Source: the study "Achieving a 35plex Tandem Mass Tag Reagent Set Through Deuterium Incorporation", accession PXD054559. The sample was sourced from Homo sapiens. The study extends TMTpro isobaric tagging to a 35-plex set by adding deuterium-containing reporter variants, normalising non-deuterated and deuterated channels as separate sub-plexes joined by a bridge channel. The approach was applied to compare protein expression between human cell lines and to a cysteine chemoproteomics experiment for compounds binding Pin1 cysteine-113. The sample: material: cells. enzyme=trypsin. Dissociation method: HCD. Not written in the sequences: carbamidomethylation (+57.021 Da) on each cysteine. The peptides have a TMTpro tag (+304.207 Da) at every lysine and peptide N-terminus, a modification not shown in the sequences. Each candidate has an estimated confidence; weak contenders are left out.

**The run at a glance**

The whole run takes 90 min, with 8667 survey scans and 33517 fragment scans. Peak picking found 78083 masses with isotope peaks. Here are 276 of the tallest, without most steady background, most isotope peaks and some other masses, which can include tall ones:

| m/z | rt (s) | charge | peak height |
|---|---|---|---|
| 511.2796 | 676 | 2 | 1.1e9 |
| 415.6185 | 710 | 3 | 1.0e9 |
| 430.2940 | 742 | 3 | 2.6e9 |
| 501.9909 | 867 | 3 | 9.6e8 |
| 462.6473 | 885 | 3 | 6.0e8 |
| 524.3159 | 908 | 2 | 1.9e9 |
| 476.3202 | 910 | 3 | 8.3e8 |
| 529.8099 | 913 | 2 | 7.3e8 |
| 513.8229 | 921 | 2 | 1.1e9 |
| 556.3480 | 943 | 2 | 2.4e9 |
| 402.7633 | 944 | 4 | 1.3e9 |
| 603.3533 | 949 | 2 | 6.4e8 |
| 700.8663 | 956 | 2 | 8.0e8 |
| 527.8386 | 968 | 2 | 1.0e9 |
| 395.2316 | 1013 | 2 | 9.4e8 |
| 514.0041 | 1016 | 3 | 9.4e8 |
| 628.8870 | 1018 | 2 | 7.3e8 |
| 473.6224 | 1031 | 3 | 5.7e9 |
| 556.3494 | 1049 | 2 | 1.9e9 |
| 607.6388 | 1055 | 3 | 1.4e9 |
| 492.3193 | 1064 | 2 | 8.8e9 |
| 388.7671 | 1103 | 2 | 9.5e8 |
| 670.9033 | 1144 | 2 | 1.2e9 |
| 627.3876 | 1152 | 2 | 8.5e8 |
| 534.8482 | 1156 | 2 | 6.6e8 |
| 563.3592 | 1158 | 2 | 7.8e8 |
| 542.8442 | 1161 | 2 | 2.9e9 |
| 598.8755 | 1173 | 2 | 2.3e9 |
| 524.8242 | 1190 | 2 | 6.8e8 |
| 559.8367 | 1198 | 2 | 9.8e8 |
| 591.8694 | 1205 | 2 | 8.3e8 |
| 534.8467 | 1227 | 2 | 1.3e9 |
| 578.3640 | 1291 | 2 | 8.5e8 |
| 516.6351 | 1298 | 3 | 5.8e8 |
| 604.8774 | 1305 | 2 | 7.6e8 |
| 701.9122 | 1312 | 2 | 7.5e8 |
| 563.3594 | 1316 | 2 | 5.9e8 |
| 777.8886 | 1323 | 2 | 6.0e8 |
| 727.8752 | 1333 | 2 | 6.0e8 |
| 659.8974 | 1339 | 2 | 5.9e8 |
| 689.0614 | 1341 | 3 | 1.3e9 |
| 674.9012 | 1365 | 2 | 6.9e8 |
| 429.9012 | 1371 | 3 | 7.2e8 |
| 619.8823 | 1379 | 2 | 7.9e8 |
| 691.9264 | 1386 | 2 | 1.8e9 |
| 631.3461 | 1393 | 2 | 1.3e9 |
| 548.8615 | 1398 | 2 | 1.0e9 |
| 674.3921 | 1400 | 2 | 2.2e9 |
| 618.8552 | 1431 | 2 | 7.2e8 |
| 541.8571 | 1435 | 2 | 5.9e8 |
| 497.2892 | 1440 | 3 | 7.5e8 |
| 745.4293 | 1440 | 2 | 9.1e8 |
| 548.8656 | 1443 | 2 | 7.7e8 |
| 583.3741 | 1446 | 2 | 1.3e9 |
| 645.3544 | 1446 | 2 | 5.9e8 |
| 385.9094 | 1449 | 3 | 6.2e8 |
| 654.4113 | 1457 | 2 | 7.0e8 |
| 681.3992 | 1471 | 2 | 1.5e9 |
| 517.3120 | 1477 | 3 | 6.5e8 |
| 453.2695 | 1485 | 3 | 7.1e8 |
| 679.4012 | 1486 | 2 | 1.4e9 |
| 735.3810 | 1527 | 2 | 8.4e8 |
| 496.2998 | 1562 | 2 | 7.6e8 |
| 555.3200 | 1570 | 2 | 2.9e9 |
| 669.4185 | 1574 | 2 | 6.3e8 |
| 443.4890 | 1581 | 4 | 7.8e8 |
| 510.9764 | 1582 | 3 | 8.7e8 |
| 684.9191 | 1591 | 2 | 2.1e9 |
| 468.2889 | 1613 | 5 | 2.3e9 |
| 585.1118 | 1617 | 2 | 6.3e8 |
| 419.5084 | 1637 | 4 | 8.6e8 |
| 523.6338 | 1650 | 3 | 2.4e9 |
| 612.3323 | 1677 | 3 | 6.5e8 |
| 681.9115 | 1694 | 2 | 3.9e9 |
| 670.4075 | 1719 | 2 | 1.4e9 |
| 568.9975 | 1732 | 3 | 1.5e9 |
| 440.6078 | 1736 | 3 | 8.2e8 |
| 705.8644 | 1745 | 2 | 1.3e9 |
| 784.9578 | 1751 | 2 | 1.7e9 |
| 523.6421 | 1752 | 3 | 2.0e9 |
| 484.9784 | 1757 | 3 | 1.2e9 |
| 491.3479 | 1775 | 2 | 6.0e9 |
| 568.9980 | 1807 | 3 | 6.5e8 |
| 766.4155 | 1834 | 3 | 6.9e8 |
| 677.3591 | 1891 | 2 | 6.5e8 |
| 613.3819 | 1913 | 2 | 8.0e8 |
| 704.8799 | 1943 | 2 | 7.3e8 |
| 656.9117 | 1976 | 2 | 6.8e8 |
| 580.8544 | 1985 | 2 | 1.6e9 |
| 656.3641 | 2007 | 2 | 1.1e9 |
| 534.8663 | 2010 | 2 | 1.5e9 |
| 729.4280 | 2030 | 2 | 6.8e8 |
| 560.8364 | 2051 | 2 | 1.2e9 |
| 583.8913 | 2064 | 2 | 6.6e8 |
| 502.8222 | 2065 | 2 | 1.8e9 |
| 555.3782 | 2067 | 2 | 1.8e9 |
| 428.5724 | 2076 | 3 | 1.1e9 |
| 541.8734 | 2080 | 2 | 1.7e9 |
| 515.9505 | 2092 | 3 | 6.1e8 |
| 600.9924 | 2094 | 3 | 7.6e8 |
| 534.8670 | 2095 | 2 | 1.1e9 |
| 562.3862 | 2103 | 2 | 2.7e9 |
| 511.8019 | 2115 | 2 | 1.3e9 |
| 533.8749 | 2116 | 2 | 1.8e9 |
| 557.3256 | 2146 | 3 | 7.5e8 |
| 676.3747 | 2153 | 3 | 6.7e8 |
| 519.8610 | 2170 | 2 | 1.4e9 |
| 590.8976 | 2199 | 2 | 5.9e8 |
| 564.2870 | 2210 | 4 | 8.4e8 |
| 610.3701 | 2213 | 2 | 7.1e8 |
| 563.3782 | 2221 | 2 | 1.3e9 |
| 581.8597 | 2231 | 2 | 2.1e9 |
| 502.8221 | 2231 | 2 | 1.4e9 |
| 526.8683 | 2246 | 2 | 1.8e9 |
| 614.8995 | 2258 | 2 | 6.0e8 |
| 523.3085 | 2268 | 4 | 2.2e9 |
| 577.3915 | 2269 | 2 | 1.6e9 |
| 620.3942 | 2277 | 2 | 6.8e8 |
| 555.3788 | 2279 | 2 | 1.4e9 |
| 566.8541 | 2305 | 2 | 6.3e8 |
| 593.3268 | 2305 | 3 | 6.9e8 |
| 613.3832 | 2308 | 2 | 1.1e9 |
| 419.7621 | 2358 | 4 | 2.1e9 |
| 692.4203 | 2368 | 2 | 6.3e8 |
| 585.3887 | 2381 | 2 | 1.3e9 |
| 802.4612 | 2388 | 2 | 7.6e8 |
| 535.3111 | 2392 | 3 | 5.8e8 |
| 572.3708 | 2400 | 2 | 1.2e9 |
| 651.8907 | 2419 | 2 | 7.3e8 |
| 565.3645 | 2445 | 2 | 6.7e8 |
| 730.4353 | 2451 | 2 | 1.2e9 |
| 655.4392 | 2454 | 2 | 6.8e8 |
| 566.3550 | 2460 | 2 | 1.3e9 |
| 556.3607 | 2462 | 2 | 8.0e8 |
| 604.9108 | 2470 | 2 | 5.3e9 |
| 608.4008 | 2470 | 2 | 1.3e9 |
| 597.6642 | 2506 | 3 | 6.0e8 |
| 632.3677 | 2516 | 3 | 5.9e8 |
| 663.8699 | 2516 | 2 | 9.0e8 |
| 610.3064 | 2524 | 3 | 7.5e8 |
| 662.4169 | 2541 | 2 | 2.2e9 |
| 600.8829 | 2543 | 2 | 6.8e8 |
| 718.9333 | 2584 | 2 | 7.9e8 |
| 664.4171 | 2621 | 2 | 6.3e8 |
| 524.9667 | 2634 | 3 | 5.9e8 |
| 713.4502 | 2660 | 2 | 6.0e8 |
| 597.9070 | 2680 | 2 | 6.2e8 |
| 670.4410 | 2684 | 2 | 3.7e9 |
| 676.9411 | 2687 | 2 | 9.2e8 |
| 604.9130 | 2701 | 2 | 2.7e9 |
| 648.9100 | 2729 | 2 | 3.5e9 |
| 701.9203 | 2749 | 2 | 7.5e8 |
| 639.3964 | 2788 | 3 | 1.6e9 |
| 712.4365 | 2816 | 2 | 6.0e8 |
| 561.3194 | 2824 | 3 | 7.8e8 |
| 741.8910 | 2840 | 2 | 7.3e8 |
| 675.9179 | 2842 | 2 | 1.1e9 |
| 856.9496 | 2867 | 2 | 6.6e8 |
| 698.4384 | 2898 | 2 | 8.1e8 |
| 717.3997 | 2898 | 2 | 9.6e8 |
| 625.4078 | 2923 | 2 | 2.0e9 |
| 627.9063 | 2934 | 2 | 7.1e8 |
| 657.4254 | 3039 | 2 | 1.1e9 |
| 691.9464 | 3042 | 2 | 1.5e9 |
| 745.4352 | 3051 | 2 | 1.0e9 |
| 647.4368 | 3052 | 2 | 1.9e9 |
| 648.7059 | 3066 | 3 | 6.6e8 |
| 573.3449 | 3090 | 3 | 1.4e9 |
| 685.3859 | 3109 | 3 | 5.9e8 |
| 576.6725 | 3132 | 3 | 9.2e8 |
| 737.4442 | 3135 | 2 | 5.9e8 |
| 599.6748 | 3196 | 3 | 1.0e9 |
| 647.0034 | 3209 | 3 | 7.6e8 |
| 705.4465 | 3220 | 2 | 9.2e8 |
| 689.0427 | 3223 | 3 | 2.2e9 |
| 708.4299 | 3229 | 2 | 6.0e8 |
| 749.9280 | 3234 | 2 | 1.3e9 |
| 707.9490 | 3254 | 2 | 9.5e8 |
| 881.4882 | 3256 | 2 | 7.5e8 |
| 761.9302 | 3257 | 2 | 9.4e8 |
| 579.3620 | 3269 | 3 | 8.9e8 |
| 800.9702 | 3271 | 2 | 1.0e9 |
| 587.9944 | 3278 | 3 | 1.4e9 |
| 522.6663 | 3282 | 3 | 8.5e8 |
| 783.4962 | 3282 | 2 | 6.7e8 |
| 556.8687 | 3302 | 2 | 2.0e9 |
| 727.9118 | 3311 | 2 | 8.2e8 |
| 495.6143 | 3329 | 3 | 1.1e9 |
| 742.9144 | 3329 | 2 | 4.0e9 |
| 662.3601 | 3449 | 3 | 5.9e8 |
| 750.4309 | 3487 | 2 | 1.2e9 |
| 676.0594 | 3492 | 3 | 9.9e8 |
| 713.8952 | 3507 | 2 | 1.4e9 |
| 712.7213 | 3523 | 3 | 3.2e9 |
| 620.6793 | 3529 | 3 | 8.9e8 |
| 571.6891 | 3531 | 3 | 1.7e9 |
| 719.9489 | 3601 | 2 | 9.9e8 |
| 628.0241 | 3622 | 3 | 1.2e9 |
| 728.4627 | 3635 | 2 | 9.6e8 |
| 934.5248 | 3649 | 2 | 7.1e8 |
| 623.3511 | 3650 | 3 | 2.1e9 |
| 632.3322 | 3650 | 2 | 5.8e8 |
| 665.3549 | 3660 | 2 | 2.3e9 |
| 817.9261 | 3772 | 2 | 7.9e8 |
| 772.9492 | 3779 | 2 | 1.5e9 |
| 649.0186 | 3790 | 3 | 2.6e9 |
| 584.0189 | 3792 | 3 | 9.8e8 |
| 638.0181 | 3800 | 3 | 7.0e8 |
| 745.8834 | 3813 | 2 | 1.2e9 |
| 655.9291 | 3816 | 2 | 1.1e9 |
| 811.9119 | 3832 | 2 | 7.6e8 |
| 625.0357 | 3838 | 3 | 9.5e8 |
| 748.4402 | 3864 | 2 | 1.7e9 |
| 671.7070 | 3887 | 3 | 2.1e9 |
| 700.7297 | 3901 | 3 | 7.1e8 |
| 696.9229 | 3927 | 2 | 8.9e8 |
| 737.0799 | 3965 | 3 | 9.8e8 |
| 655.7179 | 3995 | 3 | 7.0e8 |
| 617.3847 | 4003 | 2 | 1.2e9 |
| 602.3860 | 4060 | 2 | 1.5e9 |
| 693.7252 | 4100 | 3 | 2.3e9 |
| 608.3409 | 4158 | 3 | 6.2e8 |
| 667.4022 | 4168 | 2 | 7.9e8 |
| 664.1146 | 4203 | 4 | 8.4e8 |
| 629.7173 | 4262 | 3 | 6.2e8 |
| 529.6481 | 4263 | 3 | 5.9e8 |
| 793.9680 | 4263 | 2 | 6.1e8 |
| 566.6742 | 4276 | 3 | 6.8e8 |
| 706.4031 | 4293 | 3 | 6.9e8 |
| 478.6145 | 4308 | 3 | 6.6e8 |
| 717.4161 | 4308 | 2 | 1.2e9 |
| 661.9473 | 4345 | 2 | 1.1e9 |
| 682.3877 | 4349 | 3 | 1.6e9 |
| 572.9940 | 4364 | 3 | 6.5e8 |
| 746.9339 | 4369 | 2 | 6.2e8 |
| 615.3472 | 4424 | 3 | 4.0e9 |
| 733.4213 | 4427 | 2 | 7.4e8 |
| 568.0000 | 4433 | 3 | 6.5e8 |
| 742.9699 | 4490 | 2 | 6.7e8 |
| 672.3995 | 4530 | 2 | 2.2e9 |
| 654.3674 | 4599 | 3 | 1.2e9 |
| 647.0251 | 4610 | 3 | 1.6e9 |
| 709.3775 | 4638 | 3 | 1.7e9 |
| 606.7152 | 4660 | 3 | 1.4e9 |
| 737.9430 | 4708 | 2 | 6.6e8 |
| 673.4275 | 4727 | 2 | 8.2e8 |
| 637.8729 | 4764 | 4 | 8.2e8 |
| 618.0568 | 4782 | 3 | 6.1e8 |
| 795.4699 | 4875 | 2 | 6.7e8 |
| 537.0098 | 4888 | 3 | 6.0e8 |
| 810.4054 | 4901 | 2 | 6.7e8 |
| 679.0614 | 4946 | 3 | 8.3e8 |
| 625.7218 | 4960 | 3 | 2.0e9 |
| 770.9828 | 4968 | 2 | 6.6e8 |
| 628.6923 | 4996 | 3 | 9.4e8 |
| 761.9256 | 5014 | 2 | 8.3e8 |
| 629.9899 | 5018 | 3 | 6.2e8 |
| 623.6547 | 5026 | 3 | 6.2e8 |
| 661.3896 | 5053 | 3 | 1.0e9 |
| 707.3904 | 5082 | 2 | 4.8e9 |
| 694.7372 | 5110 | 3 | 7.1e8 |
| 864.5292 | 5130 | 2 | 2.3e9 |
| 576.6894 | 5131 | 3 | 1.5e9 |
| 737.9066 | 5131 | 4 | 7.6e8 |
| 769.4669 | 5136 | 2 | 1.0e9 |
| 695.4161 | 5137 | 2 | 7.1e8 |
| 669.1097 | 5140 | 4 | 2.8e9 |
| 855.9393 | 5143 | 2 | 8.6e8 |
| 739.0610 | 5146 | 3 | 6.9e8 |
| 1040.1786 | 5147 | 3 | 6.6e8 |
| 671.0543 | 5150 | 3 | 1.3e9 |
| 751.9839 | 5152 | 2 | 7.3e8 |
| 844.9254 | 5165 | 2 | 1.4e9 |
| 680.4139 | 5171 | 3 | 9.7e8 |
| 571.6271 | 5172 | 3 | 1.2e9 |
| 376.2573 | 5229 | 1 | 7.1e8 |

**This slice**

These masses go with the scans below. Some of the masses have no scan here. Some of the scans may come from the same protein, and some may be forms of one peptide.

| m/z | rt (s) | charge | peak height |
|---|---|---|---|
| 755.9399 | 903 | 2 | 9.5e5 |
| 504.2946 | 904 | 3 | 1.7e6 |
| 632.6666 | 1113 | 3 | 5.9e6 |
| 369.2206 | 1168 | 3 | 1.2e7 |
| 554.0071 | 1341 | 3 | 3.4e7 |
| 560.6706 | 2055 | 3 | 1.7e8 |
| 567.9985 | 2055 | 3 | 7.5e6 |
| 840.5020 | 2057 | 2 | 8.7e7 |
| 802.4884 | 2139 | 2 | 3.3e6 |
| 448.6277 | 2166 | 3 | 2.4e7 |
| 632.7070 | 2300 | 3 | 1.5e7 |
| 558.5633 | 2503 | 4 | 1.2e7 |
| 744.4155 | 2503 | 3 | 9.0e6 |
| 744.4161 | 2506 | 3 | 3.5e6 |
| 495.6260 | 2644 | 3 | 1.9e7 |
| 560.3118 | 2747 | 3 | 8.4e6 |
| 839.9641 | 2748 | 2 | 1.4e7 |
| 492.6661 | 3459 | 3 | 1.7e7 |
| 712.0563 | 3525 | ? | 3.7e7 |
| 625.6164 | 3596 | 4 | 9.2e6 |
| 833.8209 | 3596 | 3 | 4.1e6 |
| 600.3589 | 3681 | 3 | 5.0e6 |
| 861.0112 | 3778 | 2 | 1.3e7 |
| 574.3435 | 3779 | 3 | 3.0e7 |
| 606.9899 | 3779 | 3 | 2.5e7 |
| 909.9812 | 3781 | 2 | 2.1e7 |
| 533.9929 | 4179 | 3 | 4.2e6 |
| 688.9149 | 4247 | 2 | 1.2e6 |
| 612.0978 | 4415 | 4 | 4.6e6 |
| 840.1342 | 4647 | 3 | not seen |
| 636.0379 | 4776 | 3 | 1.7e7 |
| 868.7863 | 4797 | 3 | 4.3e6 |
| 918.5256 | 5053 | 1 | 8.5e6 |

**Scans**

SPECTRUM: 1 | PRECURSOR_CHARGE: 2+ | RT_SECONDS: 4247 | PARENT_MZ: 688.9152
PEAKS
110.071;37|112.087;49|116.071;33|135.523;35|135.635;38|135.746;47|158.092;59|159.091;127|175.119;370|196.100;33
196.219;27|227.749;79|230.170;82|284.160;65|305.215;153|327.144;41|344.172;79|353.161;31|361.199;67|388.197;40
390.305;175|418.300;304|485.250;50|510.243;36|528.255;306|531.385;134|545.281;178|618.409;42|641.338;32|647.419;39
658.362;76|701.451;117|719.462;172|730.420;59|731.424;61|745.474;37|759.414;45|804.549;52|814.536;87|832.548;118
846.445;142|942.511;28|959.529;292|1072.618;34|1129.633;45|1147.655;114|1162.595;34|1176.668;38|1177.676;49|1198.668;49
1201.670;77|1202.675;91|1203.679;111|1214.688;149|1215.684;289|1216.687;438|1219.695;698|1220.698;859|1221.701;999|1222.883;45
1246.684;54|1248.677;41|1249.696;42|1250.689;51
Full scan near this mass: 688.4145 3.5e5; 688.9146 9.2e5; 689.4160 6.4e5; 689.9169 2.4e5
Fragment annotation:
112.087 → imm. R-NH3
158.092 → y1-NH3
159.091 → imm. W
175.119 → y1
305.215 → whole tag
344.172 → y2-NH3
361.199 → y2
390.305 → a1
418.300 → b1
528.255 → y4-NH3
531.385 → b2
545.281 → y4
618.409 → b3
641.338 → y5-NH3
658.362 → y5
701.451 → b4-H2O
719.462 → b4
759.414 → y6
804.549 → a5
814.536 → b5-H2O
832.548 → b5
846.445 → y7
942.511 → y8-NH3
959.529 → y8
Peptide candidates:
1) IISTLPSWR, confident
From: Death-associated protein kinase 1 (DAPK1, P53355)

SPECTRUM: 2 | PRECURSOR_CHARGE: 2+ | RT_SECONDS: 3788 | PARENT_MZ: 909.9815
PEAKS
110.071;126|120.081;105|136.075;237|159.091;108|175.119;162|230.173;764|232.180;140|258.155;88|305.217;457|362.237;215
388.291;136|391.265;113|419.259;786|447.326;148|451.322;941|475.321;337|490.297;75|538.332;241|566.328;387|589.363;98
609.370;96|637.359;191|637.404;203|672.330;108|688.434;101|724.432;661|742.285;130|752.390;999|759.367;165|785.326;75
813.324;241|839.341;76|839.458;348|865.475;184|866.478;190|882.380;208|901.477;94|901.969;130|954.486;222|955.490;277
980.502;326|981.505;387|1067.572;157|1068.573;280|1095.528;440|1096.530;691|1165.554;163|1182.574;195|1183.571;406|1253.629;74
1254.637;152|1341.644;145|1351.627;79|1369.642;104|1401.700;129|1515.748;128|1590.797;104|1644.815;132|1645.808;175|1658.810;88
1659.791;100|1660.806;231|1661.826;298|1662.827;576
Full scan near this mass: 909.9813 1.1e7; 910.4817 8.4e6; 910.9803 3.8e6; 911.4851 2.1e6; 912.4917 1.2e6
Fragment annotation:
120.081 → imm. F
159.091 → imm. W
305.217 → whole tag
391.265 → a1
419.259 → b1
451.322 → y1
538.332 → a2
566.328 → b2
609.370 → a3
637.359 → b3
637.404 → y2
724.432 → y3
752.390 → b4
839.458 → y4
865.475 → b5
866.478 → b5 iso1
901.477 → parent-NH3++
954.486 → y5
980.502 → b6
981.505 → b6 iso1
1067.572 → y6
1095.528 → b7
1182.574 → b8
1253.629 → y8
1351.627 → b9-NH3
Peptide candidates:
1) NFADIDDSWK, confident
From: Alpha-galactosidase A (GLA, P06280)

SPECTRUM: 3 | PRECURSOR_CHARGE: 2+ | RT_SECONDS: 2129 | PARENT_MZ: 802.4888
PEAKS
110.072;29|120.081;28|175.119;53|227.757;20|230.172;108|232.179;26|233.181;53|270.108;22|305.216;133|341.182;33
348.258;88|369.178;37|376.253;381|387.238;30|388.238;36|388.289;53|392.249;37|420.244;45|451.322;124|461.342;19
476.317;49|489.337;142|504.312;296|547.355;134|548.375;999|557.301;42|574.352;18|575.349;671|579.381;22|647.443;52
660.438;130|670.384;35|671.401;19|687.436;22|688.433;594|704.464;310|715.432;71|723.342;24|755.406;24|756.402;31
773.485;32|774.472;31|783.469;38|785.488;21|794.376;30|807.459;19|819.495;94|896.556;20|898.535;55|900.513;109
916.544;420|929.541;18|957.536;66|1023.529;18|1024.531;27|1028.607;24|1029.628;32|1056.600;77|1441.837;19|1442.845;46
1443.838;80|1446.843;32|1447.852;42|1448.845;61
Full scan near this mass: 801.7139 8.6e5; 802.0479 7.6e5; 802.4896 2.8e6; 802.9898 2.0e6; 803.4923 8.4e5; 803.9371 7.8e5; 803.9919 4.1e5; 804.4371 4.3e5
Fragment annotation:
110.072 → imm. H
305.216 → whole tag
392.249 → a1
420.244 → b1
451.322 → y1
557.301 → b2
579.381 → y2
670.384 → b3
783.469 → b4
896.556 → b5
Peptide candidates:
1) DHLLLEQK, fairly confident
From: Hamartin (TSC1, Q92574)
Probably co-isolated: SLSTGGSEVENEDAGFSAADR, 3+, precursor 801.71. Ions: y1 175.119, y7 723.342, y8 794.376, b6 807.459, b8 1023.529

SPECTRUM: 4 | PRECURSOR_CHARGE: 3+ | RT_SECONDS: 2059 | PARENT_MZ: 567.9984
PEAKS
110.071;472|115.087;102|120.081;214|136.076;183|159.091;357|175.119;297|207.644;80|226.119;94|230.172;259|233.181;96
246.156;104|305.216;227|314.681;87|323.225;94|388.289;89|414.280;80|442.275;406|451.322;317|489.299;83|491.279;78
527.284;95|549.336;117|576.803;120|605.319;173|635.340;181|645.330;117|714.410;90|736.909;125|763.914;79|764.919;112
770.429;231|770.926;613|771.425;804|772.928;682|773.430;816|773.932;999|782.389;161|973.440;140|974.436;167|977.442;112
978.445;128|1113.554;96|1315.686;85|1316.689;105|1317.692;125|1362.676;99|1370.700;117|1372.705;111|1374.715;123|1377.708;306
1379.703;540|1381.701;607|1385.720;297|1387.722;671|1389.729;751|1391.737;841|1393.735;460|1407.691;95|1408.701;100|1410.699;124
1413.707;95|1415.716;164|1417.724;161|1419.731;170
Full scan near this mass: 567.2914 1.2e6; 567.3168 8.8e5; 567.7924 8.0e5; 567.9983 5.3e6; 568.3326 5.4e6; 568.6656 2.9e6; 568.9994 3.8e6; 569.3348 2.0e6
Fragment annotation: none
Peptide candidates: none found

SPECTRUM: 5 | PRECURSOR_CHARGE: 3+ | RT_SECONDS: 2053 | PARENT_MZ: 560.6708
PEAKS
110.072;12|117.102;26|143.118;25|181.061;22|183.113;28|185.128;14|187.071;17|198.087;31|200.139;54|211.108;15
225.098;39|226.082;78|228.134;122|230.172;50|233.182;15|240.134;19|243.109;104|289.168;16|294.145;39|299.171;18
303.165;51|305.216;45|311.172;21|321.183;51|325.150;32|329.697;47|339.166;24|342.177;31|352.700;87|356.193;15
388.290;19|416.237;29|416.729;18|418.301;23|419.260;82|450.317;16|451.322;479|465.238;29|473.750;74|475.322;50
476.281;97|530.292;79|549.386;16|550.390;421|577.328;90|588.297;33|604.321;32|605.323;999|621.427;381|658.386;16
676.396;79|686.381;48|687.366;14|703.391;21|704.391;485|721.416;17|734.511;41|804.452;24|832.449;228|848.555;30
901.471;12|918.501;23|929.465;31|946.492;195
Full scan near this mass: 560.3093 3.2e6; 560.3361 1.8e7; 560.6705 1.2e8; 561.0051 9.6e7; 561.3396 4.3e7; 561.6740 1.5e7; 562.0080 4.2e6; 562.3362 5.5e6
Fragment annotation:
185.128 → internal LA
187.071 → internal GE
200.139 → internal VQ-CO
228.134 → internal VQ
243.109 → internal QN
299.171 → internal NLA
305.216 → whole tag
342.177 → internal VQN
356.193 → internal QNL
419.260 → b1
451.322 → y1
476.281 → b2
550.390 → y2
577.328 → a3
588.297 → b3-NH3
605.323 → b3
621.427 → y3
676.396 → a4
686.381 → b4-H2O
687.366 → b4-NH3
704.391 → b4
734.511 → y4
804.452 → a5
832.449 → b5
848.555 → y5
918.501 → a6
929.465 → b6-NH3
946.492 → b6
Peptide candidates:
1) NGEVQNLAVK, confident
From: Cullin-associated NEDD8-dissociated protein 1 (CAND1, Q86VP6) (or a close relative)

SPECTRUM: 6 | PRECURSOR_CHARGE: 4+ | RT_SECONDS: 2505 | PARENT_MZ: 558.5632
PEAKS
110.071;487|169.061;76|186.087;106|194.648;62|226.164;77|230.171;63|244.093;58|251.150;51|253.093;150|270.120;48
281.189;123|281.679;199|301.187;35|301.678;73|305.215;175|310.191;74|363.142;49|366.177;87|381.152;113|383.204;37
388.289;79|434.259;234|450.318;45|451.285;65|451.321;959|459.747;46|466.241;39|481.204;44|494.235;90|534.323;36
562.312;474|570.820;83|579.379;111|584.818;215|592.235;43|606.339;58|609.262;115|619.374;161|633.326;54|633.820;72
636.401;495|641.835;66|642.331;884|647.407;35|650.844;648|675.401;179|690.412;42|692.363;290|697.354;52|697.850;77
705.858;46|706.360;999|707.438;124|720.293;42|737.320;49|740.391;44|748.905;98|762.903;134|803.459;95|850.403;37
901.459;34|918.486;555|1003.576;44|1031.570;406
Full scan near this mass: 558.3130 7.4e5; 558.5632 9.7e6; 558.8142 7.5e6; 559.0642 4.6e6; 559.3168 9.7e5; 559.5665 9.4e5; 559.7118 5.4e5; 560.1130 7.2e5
Fragment annotation:
110.071 → imm. H
186.087 → internal GQ
226.164 → y1++
244.093 → internal QD
251.150 → internal LH
253.093 → internal HD
281.679 → y2-NH3++
305.215 → whole tag
310.191 → y3-NH3++
366.177 → internal DLH
381.152 → internal HDQ
434.259 → b1
451.321 → y1
481.204 → internal DLHD
494.235 → internal QDLH
534.323 → a2
562.312 → b2
579.379 → y2
584.818 → b7++
619.374 → y3-NH3
633.326 → b8-H2O++
633.820 → b8-NH3++
636.401 → y3
642.331 → b8++
647.407 → a3
675.401 → b3
690.412 → y4-NH3
697.354 → b9-H2O++
697.850 → b9-NH3++
706.360 → b9++
707.438 → y4
762.903 → b10++
803.459 → b4
901.459 → b5-NH3
918.486 → b5
1003.576 → a6
1031.570 → b6
Peptide candidates:
1) EQLQDLHDQIAGQK, confident
From: Golgin subfamily A member 5 (GOLGA5, Q8TBA6)

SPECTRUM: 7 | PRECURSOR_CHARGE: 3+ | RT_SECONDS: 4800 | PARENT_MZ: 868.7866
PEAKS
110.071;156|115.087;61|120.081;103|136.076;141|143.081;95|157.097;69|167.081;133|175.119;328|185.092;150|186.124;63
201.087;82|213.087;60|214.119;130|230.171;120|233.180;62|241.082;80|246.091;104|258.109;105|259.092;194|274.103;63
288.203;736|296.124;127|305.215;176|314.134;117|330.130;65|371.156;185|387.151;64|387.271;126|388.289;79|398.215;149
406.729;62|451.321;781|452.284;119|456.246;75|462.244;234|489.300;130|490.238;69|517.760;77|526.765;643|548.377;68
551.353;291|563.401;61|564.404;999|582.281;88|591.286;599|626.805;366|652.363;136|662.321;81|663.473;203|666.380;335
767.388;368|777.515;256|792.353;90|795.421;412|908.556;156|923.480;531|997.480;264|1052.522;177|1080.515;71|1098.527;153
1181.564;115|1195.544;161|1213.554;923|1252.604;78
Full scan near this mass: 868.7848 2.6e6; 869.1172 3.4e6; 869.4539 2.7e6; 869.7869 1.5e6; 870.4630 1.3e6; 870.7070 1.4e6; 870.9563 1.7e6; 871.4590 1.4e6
Fragment annotation:
136.076 → imm. Y
274.103 → internal SEG
296.124 → internal TDP-H2O
305.215 → whole tag
314.134 → internal TDP
371.156 → internal PSEG
451.321 → y1
489.300 → b2
564.404 → y2
652.363 → b3
663.473 → y3
767.388 → b4
777.515 → y4
908.556 → y5
997.480 → b6
1080.515 → b7-H2O
1098.527 → b7
1195.544 → b8-H2O
1213.554 → b8
Peptide candidates:
1) PSYDTETDPSEGLMNVLK, confident
From: Calcyclin-binding protein (CACYBP, Q9HB71)

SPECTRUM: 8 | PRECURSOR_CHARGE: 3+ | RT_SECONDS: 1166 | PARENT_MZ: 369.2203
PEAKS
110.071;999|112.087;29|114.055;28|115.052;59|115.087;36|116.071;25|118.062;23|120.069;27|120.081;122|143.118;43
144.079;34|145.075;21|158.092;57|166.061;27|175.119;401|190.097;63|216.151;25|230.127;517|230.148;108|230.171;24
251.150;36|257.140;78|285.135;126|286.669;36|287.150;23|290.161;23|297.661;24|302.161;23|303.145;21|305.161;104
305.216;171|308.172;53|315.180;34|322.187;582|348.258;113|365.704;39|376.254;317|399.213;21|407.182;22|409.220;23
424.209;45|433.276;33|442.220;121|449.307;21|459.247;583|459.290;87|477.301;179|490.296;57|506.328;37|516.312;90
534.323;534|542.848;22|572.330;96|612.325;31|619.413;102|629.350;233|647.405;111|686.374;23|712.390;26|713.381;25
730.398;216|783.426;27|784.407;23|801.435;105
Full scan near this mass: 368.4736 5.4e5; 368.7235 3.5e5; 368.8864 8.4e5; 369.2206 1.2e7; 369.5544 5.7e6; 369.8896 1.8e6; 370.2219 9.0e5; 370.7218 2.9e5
Fragment annotation:
110.071 → imm. H
112.087 → imm. R-NH3
120.081 → imm. F
158.092 → y1-NH3
175.119 → y1
230.127 → y3++
251.150 → internal LH
257.140 → internal HF-CO
285.135 → internal HF
286.669 → y4++
305.161 → y2-NH3
305.216 → whole tag
308.172 → internal GLH
315.180 → y5++
322.187 → y2
348.258 → a1
365.704 → y6++
376.254 → b1
409.220 → internal TGLH
442.220 → y3-NH3
449.307 → a2
459.247 → y3
459.290 → b2-H2O
477.301 → b2
506.328 → a3
516.312 → b3-H2O
534.323 → b3
572.330 → y4
612.325 → y5-NH3
619.413 → a4
629.350 → y5
647.405 → b4
712.390 → y6-H2O
730.398 → y6
Peptide candidates:
1) ATGLHFR, confident
From: Ras GTPase-activating-like protein IQGAP1 (IQGAP1, P46940) (or a close relative)

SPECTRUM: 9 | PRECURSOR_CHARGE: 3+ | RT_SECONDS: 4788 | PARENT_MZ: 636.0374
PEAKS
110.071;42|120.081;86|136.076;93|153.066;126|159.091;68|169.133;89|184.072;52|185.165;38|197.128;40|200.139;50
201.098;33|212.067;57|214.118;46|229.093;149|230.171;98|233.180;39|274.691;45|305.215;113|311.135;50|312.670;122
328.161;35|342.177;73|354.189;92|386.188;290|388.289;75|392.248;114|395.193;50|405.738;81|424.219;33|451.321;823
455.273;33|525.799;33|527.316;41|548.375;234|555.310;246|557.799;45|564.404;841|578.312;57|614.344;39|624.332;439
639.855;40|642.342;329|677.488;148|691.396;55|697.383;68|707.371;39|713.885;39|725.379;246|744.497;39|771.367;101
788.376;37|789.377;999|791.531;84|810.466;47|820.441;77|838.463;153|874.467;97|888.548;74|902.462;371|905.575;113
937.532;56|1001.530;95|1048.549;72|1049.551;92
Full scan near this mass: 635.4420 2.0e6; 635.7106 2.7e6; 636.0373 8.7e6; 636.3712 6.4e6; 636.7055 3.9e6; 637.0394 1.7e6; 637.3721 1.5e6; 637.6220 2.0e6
Fragment annotation:
136.076 → imm. Y
201.098 → internal NN-CO
214.118 → internal VN
229.093 → internal NN
305.215 → whole tag
328.161 → internal VNN
342.177 → internal NNL
392.248 → b1
451.321 → y1
527.316 → a2
555.310 → b2
564.404 → y2
614.344 → a3
624.332 → b3-H2O
642.342 → b3
677.488 → y3
725.379 → b4-CH4SO
771.367 → b4-H2O
789.377 → b4
791.531 → y4
838.463 → b5-CH4SO
874.467 → a5
888.548 → y5-NH3
902.462 → b5
905.575 → y5
937.532 → b6-CH4SO
1001.530 → b6
Peptide candidates:
1) SYSM[Oxidation]IVNNLLK, confident
From: Calcyclin-binding protein (CACYBP, Q9HB71)

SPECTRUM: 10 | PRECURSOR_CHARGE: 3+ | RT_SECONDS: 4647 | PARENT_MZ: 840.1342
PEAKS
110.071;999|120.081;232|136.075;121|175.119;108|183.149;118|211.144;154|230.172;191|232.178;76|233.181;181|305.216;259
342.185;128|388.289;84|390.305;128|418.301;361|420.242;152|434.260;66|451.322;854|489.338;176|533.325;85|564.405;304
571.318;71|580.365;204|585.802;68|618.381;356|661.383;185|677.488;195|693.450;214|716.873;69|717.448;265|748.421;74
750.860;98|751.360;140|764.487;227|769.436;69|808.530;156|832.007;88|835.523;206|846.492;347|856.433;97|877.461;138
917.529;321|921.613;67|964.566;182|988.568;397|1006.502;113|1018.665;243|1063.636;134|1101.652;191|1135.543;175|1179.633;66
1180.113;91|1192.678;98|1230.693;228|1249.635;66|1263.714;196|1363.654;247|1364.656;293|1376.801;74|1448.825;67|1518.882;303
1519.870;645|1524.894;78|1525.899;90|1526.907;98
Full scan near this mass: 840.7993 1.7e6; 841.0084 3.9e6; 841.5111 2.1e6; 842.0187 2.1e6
Fragment annotation:
110.071 → imm. H
305.216 → whole tag
342.185 → internal PLM
420.242 → b1
451.322 → y1
533.325 → b2
564.405 → y2
661.383 → b3
677.488 → y3
748.421 → b4
750.860 → b10++
751.360 → b10++ iso1
808.530 → y4
877.461 → b5
921.613 → y5
1006.502 → b6
1018.665 → y6
1135.543 → b7
1363.654 → b9
1364.656 → b9 iso1
Peptide candidates:
1) DLQSEEEIDHPLMILK, confident
From: Ubiquitin carboxyl-terminal hydrolase 40 (USP40, Q9NVE5)
Probably co-isolated: LAEVEAALEK, 2+, precursor 841.01. Ions: b2 489.338, y2 580.365, b3 618.381, y3 693.450, b4 717.448, y4 764.487, y5 835.523, b5 846.492, b6 917.529, y6 964.566, b7 988.568, y7 1063.636, b8 1101.652, y8 1192.678, b9 1230.693, y9 1263.714

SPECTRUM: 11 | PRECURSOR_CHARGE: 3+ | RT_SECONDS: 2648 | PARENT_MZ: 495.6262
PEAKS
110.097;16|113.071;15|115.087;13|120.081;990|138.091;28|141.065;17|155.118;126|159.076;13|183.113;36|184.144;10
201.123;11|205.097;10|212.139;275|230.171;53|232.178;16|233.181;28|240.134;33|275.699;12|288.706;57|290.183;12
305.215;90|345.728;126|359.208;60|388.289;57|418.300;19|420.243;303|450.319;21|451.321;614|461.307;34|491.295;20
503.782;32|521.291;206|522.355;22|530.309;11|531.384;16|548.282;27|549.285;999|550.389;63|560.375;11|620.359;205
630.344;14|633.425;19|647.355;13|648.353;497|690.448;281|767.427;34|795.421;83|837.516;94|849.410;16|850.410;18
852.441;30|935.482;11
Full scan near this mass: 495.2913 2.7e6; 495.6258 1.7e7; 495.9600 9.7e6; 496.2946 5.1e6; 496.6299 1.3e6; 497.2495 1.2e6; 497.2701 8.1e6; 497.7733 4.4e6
Fragment annotation:
113.071 → internal GT[Dehydrated]-CO
120.081 → imm. F
141.065 → internal GT[Dehydrated]
155.118 → internal T[Dehydrated]V-CO
183.113 → internal T[Dehydrated]V
205.097 → internal FG
240.134 → internal GT[Dehydrated]V
275.699 → y2++
305.215 → whole tag
345.728 → y4++
420.243 → b1
451.321 → y1
521.291 → a2
549.285 → b2
550.389 → y2
620.359 → a3
630.344 → b3-H2O
633.425 → y3
648.353 → b3
690.448 → y4
767.427 → a4
795.421 → b4
837.516 → y5
852.441 → b5
935.482 → b6
Peptide candidates:
1) DEVFGT[Dehydrated]VK, fairly confident
From: Twinfilin-1 (TWF1, Q12792)

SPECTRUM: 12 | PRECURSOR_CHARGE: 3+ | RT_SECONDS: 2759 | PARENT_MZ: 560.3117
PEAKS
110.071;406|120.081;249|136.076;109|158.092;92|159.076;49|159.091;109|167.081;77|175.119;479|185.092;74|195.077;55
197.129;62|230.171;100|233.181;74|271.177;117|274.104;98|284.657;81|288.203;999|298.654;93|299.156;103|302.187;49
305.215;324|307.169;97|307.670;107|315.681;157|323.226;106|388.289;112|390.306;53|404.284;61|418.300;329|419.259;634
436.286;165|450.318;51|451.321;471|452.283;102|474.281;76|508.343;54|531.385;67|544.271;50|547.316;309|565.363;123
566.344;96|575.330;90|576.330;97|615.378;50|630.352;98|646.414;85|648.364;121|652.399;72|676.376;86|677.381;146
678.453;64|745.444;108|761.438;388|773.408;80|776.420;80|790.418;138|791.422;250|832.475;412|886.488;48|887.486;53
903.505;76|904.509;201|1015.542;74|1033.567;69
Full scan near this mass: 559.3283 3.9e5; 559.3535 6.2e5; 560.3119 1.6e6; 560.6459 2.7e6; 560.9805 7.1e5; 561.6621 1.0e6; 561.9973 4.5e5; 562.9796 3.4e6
Fragment annotation:
158.092 → y1-NH3
159.091 → imm. W
175.119 → y1
271.177 → y2-NH3
288.203 → y2
305.215 → whole tag
419.259 → b1
474.281 → y3
547.316 → b2
575.330 → y4
630.352 → b3-H2O
648.364 → b3
676.376 → y5
776.420 → b4
790.418 → y6
903.505 → y7
Peptide candidates:
1) NQTQLNTTWLR, confident
From: Pseudouridylate synthase 7 homolog (PUS7, Q96PZ0)

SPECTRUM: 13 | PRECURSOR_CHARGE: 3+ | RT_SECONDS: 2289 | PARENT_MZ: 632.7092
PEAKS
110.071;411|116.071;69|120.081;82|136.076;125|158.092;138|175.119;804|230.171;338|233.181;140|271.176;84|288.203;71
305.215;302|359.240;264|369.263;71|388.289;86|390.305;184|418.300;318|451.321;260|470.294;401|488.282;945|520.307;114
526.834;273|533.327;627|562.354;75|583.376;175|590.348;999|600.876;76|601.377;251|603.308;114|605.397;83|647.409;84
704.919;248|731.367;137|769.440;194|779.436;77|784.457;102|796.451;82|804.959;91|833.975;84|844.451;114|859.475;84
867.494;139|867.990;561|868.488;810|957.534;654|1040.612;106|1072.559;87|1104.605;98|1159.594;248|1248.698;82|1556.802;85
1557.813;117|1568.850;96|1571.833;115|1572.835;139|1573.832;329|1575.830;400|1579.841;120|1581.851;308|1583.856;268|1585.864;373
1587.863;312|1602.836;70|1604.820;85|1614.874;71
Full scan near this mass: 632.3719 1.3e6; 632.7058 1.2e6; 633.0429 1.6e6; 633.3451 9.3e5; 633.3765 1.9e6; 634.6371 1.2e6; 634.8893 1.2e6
Fragment annotation:
158.092 → y1-NH3
175.119 → y1
271.176 → y2-NH3
288.203 → y2
305.215 → whole tag
359.240 → y3
369.263 → b1++
470.294 → b3++
488.282 → y4
526.834 → b4++
583.376 → b5++
603.308 → y5
647.409 → b6++
704.919 → b7++
731.367 → y6
769.440 → b8++
796.451 → b9-NH3++
804.959 → b9++
844.451 → y7
957.534 → y8
1072.559 → y9
1159.594 → y10
Peptide candidates:
1) KSDLIQDEALR, confident
From: E3 SUMO-protein ligase NSE2 (NSMCE2, Q96MF7)

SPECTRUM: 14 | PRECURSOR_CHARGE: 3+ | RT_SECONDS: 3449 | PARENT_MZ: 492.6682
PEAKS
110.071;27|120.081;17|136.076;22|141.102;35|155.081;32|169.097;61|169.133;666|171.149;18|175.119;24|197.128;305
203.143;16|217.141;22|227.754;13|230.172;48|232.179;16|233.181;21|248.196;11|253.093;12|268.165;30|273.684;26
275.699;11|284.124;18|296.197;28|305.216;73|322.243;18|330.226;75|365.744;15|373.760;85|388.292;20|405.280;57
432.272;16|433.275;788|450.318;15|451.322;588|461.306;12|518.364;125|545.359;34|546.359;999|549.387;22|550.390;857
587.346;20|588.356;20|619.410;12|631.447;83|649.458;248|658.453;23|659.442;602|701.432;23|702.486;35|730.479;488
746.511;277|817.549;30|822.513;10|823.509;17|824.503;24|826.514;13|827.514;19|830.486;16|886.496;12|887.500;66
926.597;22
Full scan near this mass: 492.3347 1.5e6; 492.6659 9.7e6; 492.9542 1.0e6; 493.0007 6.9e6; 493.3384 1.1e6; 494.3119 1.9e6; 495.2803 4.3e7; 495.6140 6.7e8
Fragment annotation:
141.102 → internal AP-CO
169.097 → internal AP
169.133 → internal PV-CO
197.128 → internal PV
268.165 → internal APV
275.699 → y2++
296.197 → internal PVV
305.216 → whole tag
373.760 → y4++
405.280 → a1
433.275 → b1
451.322 → y1
518.364 → a2
546.359 → b2
550.390 → y2
631.447 → a3
649.458 → y3
659.442 → b3
702.486 → a4
730.479 → b4
746.511 → y4
817.549 → y5
926.597 → b6
Peptide candidates:
1) QILAPVVK, leaning
2) QLLAPVVK, doubtful
Mass alone cannot separate the I and L versions.
From: Ras GTPase-activating-like protein IQGAP1 (IQGAP1, P46940) (or a close relative)

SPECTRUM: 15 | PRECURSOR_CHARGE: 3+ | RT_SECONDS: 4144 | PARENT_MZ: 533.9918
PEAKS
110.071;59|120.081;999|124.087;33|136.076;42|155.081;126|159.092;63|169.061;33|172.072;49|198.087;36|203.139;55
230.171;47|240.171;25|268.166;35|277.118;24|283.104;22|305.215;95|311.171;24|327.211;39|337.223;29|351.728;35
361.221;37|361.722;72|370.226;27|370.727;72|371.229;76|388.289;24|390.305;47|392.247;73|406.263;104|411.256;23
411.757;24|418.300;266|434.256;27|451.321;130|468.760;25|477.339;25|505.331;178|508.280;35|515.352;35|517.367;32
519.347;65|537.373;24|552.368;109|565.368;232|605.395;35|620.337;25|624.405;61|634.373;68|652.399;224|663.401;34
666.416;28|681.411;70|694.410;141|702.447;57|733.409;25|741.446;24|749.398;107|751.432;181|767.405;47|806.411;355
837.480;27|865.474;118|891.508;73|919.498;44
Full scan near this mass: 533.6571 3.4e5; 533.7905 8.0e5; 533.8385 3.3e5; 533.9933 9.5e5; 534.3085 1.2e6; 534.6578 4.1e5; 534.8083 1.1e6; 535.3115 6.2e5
Fragment annotation:
120.081 → imm. F
268.166 → internal PGL
305.215 → whole tag
392.247 → b1
451.321 → y1
477.339 → a2
505.331 → b2
552.368 → y2
624.405 → a3
652.399 → b3
663.401 → y3-H2O
681.411 → y3
Peptide candidates:
1) SLFPGLETK, confident
From: Pseudouridylate synthase 7 homolog (PUS7, Q96PZ0)

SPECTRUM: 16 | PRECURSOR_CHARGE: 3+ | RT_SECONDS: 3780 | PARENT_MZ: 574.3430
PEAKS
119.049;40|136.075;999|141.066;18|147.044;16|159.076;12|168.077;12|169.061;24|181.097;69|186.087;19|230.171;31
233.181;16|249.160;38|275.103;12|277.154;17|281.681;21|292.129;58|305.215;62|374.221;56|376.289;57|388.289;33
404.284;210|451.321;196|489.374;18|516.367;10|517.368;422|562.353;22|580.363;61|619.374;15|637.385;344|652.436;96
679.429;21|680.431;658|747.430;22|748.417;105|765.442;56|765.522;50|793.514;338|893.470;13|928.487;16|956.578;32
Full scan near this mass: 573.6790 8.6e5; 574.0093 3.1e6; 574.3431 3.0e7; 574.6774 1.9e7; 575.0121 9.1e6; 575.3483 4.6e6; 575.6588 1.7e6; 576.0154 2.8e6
Fragment annotation:
136.075 → imm. Y
186.087 → internal QG
249.160 → internal LY-CO
277.154 → internal LY
281.681 → y2-H2O++
292.129 → internal YQ
305.215 → whole tag
374.221 → y4-H2O++
376.289 → a1
404.284 → b1
451.321 → y1
489.374 → a2
517.368 → b2
562.353 → y2-H2O
580.363 → y2
619.374 → y3-H2O
637.385 → y3
652.436 → a3
680.431 → b3
747.430 → y4-H2O
748.417 → y4-NH3
765.442 → y4
765.522 → a4
793.514 → b4
956.578 → b5
Peptide candidates:
1) VLYLYQGEK, confident
From: Constitutive coactivator of peroxisome proliferator-activated receptor gamma (FAM120B, Q96EK7)

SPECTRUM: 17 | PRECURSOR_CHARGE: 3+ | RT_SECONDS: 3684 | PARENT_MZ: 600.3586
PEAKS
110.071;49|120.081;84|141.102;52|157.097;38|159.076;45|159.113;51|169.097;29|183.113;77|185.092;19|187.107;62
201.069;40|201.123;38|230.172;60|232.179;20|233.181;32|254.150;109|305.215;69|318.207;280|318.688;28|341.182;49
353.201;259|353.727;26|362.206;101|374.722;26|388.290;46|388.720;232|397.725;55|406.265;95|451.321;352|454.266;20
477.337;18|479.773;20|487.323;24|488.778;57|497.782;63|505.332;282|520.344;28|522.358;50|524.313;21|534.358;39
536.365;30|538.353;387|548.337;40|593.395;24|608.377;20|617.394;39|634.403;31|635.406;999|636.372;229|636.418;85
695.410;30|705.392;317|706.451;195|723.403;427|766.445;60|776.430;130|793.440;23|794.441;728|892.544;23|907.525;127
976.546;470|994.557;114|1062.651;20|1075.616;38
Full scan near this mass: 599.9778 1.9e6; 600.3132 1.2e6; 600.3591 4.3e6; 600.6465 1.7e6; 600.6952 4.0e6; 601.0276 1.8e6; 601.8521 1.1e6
Fragment annotation:
141.102 → internal AP-CO
157.097 → internal PS-CO
159.076 → internal SA
159.113 → internal SV-CO
169.097 → internal AP
183.113 → internal LS-H2O
185.092 → internal PS
187.107 → internal SV
201.123 → internal LS
305.215 → whole tag
318.207 → y3++
353.727 → y4++
406.265 → b1
451.321 → y1
477.337 → a2
487.323 → b2-H2O
505.332 → b2
520.344 → y2-H2O
538.353 → y2
608.377 → a3
617.394 → y3-H2O
635.406 → y3
636.372 → b3
695.410 → a4
705.392 → b4-H2O
723.403 → b4
766.445 → a5
776.430 → b5-H2O
794.441 → b5
892.544 → y6
907.525 → b6
976.546 → b7-H2O
994.557 → b7
1075.616 → b8-H2O
Peptide candidates:
1) TVMSALSVAPSK, confident
From: MICOS complex subunit MIC13 (MICOS13, Q5XKP0)

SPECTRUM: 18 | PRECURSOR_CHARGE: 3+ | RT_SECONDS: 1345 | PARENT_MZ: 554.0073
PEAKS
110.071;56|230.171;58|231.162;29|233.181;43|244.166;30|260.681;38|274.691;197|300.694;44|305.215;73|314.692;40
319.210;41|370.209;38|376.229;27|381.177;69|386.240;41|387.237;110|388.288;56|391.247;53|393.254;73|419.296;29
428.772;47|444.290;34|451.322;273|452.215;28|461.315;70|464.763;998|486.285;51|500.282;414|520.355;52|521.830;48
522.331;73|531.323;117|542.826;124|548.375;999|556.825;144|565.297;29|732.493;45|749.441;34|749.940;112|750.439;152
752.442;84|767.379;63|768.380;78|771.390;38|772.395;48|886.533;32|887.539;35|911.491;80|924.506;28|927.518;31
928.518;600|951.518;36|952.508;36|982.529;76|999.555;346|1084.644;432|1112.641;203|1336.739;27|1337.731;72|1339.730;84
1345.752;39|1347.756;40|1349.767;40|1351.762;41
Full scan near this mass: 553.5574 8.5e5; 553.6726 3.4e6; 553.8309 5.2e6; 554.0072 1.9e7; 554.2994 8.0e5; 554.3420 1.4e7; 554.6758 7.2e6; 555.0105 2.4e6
Fragment annotation:
231.162 → b1++
274.691 → y2++
305.215 → whole tag
314.692 → b3-NH3++
381.177 → internal PPAD
451.322 → y1
452.215 → internal PPADA
461.315 → b1
464.763 → b6++
500.282 → b7++
520.355 → a2
531.323 → b2-NH3
548.375 → y2
556.825 → b8++
565.297 → internal PPADAI
732.493 → y4
911.491 → b6-NH3
928.518 → b6
982.529 → b7-NH3
999.555 → b7
1084.644 → a8
1112.641 → b8
Peptide candidates:
1) RSPPADAIPK, confident
From: Regulator of chromosome condensation (RCC1, P18754)

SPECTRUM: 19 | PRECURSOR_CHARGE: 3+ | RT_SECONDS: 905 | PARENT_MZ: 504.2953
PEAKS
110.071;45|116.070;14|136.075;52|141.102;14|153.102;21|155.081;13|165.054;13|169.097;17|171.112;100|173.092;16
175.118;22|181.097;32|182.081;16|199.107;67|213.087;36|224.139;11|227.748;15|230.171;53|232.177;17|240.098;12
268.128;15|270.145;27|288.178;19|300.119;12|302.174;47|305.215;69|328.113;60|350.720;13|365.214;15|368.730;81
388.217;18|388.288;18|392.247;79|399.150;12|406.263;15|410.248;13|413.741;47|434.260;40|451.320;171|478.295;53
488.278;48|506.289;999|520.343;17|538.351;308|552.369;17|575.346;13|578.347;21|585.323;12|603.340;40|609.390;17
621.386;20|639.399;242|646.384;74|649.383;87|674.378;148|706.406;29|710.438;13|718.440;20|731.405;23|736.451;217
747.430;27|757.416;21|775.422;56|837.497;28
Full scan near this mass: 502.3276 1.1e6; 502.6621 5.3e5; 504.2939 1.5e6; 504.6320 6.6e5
Fragment annotation:
141.102 → internal PA-CO
155.081 → internal AT-H2O
169.097 → internal PA
171.112 → internal TP-CO
173.092 → internal AT
181.097 → internal TP-H2O
199.107 → internal TP
270.145 → internal PAT
305.215 → whole tag
368.730 → y4++
392.247 → b1
410.248 → y5-H2O++
451.320 → y1
478.295 → a2
488.278 → b2-H2O
506.289 → b2
520.343 → y2-H2O
538.351 → y2
575.346 → a3
603.340 → b3
621.386 → y3-H2O
639.399 → y3
646.384 → a4
674.378 → b4
718.440 → y4-H2O
736.451 → y4
747.430 → a5
757.416 → b5-H2O
775.422 → b5
837.497 → y5
Peptide candidates:
1) SNPATPTSK, confident
From: UPF0711 protein C18orf21 (C18orf21, Q32NC0)

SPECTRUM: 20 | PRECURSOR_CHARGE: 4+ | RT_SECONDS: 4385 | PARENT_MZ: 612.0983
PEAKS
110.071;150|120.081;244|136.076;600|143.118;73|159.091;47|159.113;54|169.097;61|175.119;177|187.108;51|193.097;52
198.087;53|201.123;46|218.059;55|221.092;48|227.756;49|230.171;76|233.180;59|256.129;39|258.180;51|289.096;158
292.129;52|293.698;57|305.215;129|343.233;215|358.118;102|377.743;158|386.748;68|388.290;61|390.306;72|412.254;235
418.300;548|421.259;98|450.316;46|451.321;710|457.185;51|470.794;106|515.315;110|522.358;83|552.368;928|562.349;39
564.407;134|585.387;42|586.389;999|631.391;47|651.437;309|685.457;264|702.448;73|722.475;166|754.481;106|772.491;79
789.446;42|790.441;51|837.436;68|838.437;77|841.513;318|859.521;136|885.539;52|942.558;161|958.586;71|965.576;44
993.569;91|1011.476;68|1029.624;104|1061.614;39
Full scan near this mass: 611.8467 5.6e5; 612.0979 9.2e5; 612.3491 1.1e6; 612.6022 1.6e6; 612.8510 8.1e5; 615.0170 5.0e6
Fragment annotation:
136.076 → imm. Y
159.113 → internal VS-CO
169.097 → internal PA
187.108 → internal VS
193.097 → internal GY-CO
201.123 → internal VT
218.059 → internal CG
221.092 → internal GY
289.096 → internal ACG
292.129 → internal GYA
305.215 → whole tag
390.306 → a1
418.300 → b1
451.321 → y1
552.368 → y2
586.389 → b3
651.437 → y3
685.457 → b4
722.475 → y4
754.481 → b5-H2O
772.491 → b5
841.513 → b6-H2O
859.521 → b6
885.539 → y5
942.558 → y6
958.586 → b7
1029.624 → b8
Peptide candidates:
1) LPAVSSVACGASVGYAVTK, confident
From: Regulator of chromosome condensation (RCC1, P18754)

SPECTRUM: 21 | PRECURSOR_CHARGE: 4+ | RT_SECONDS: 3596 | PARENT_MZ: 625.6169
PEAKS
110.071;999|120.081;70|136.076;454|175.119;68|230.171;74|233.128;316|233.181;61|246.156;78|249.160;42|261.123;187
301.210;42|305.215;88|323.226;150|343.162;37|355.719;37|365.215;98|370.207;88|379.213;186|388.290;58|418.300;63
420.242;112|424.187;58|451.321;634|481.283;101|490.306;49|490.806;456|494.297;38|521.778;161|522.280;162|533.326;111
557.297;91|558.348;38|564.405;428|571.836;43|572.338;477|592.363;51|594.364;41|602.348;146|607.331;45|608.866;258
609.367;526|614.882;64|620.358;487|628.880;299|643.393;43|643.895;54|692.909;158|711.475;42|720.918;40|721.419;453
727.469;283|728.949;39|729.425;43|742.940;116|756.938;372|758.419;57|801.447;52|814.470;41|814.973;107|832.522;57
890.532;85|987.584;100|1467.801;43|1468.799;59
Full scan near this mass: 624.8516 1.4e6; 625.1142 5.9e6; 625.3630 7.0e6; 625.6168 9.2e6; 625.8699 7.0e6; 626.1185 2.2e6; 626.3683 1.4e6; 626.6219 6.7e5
Fragment annotation:
136.076 → imm. Y
233.128 → internal PY-CO
261.123 → internal PY
305.215 → whole tag
370.207 → internal LQGA
424.187 → internal PYY
451.321 → y1
490.806 → b3++
494.297 → y5++
564.405 → y2
572.338 → b4++
628.880 → b5++
692.909 → b6++
721.419 → b7++
727.469 → y3
756.938 → b8++
890.532 → y4
987.584 → y5
Peptide candidates:
1) KQDYLQGAPYYLK, confident
From: Ubiquitin carboxyl-terminal hydrolase 40 (USP40, Q9NVE5)

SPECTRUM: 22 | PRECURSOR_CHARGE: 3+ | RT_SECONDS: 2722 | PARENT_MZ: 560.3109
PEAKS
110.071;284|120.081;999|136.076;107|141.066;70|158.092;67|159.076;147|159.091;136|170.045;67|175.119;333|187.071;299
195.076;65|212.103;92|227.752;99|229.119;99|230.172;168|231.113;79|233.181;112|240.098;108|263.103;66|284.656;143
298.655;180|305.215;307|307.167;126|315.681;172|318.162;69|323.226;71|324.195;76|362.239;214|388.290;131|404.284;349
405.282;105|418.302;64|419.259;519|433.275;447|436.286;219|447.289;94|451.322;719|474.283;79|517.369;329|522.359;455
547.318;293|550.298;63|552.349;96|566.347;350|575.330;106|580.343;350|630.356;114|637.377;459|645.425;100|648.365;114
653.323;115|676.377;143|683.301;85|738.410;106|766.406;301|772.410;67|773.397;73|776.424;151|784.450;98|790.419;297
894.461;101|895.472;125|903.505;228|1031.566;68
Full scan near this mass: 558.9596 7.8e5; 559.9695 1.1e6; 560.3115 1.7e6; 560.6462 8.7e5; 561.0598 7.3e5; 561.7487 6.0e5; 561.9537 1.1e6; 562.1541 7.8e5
Same precursor as scan 12. Recurring here: scan 12's b3, b4, y1, y3, y4, y5, y6 and y7.
Fragment annotation:
158.092 → y1-NH3
159.091 → imm. W
175.119 → y1
305.215 → whole tag
419.259 → b1
474.283 → y3
547.318 → b2
575.330 → y4
630.356 → b3-H2O
648.365 → b3
676.377 → y5
772.410 → y6-H2O
773.397 → y6-NH3
776.424 → b4
790.419 → y6
903.505 → y7
1031.566 → y8
Peptide candidates:
1) NQTQLNTTWLR, confident
From: Pseudouridylate synthase 7 homolog (PUS7, Q96PZ0)

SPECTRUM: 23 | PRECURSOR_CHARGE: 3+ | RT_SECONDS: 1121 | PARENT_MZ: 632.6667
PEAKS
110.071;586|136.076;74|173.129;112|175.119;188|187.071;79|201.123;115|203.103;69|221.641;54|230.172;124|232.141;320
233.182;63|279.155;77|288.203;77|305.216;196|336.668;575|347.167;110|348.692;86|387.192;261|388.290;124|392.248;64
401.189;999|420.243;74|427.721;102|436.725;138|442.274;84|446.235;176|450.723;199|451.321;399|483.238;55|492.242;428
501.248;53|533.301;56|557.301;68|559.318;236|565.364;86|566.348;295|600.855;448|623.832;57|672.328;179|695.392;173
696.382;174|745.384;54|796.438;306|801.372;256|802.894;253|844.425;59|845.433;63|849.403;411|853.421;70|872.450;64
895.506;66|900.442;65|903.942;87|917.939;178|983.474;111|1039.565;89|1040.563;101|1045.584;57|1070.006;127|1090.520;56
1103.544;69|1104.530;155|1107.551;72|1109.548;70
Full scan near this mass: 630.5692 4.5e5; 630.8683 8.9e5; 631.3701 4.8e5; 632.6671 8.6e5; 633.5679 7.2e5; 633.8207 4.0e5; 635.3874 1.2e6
Fragment annotation:
110.071 → imm. H
173.129 → internal VT-CO
201.123 → internal VT
221.641 → b1++
279.155 → b2++
305.216 → whole tag
336.668 → b3++
401.189 → b4++
442.274 → b1
450.723 → b5++
451.321 → y1
492.242 → b6-H2O++
501.248 → b6++
557.301 → b2
566.348 → y2
672.328 → b3
695.392 → y3
796.438 → y4
801.372 → b4
872.450 → a5
895.506 → y5
900.442 → b5
983.474 → b6-H2O
Peptide candidates:
1) HDDEVTVTEDK, confident
From: Large ribosomal subunit protein P1 (RPLP1, P05386)

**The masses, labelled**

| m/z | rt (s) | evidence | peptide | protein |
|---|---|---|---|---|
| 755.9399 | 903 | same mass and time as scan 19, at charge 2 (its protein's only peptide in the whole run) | SNPATPTSK | C18orf21 (rests on one peptide) |
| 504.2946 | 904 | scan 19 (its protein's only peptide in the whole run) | SNPATPTSK | C18orf21 (rests on one peptide) |
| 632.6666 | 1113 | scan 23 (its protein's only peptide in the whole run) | HDDEVTVTEDK | RPLP1 (rests on one peptide) |
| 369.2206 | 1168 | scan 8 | ATGLHFR | IQGAP1 (or a close relative) |
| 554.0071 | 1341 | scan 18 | RSPPADAIPK | RCC1 |
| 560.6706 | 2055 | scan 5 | NGEVQNLAVK | CAND1 (or a close relative) |
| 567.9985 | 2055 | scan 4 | unknown | - |
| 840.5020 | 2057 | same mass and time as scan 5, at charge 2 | NGEVQNLAVK | CAND1 (or a close relative) |
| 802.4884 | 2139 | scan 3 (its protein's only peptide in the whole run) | DHLLLEQK | TSC1 (rests on one peptide) |
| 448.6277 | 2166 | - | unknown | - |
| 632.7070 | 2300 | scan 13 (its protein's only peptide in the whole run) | KSDLIQDEALR | NSMCE2 (rests on one peptide) |
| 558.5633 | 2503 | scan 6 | EQLQDLHDQIAGQK | GOLGA5 |
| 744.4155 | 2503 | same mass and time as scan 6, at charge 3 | EQLQDLHDQIAGQK | GOLGA5 |
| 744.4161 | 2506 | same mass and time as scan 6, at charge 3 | EQLQDLHDQIAGQK | GOLGA5 |
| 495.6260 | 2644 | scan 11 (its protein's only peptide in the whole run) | DEVFGT[Dehydrated]VK | TWF1 (rests on one peptide) |
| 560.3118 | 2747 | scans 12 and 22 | NQTQLNTTWLR | PUS7 |
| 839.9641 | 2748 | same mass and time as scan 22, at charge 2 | NQTQLNTTWLR | PUS7 |
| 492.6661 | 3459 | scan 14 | QILAPVVK (I or L uncertain) | IQGAP1 (or a close relative) |
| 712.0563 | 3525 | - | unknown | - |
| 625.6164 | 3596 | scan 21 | KQDYLQGAPYYLK | USP40 |
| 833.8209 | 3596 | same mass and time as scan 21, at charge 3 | KQDYLQGAPYYLK | USP40 |
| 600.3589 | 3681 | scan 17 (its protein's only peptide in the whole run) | TVMSALSVAPSK | MICOS13 (rests on one peptide) |
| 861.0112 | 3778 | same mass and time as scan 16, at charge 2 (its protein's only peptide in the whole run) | VLYLYQGEK | FAM120B (rests on one peptide) |
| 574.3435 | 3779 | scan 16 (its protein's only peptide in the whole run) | VLYLYQGEK | FAM120B (rests on one peptide) |
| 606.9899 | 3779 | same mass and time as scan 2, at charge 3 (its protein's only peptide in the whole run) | NFADIDDSWK | GLA (rests on one peptide) |
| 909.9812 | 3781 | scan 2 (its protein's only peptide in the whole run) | NFADIDDSWK | GLA (rests on one peptide) |
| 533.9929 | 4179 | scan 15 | SLFPGLETK | PUS7 |
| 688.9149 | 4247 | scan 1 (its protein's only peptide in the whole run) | IISTLPSWR | DAPK1 (rests on one peptide) |
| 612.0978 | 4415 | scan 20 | LPAVSSVACGASVGYAVTK | RCC1 |
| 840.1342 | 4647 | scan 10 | DLQSEEEIDHPLMILK | USP40 |
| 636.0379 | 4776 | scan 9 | SYSM[Oxidation]IVNNLLK | CACYBP |
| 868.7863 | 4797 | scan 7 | PSYDTETDPSEGLMNVLK | CACYBP |
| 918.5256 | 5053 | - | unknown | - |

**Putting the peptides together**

- Scans 7 and 9: 2 peptides of Calcyclin-binding protein (CACYBP, Q9HB71). These scans cover residues 124-134 and 179-196 of its 228 residues.
- Scans 8 and 14: 2 peptides of Ras GTPase-activating-like protein IQGAP1 (IQGAP1, P46940). These scans cover residues 105-111 and 1070-1077 of its 1657 residues. Each could also come from a close relative.
- Scans 10 and 21: 2 peptides of Ubiquitin carboxyl-terminal hydrolase 40 (USP40, Q9NVE5). These scans cover residues 334-349 and 1147-1159 of its 1235 residues.
- Scans 12, 15 and 22: 2 peptides of Pseudouridylate synthase 7 homolog (PUS7, Q96PZ0). These scans cover residues 213-221 and 651-661 of its 661 residues.
- Scans 18 and 20: 2 peptides of Regulator of chromosome condensation (RCC1, P18754). These scans cover residues 10-19 and 344-362 of its 421 residues.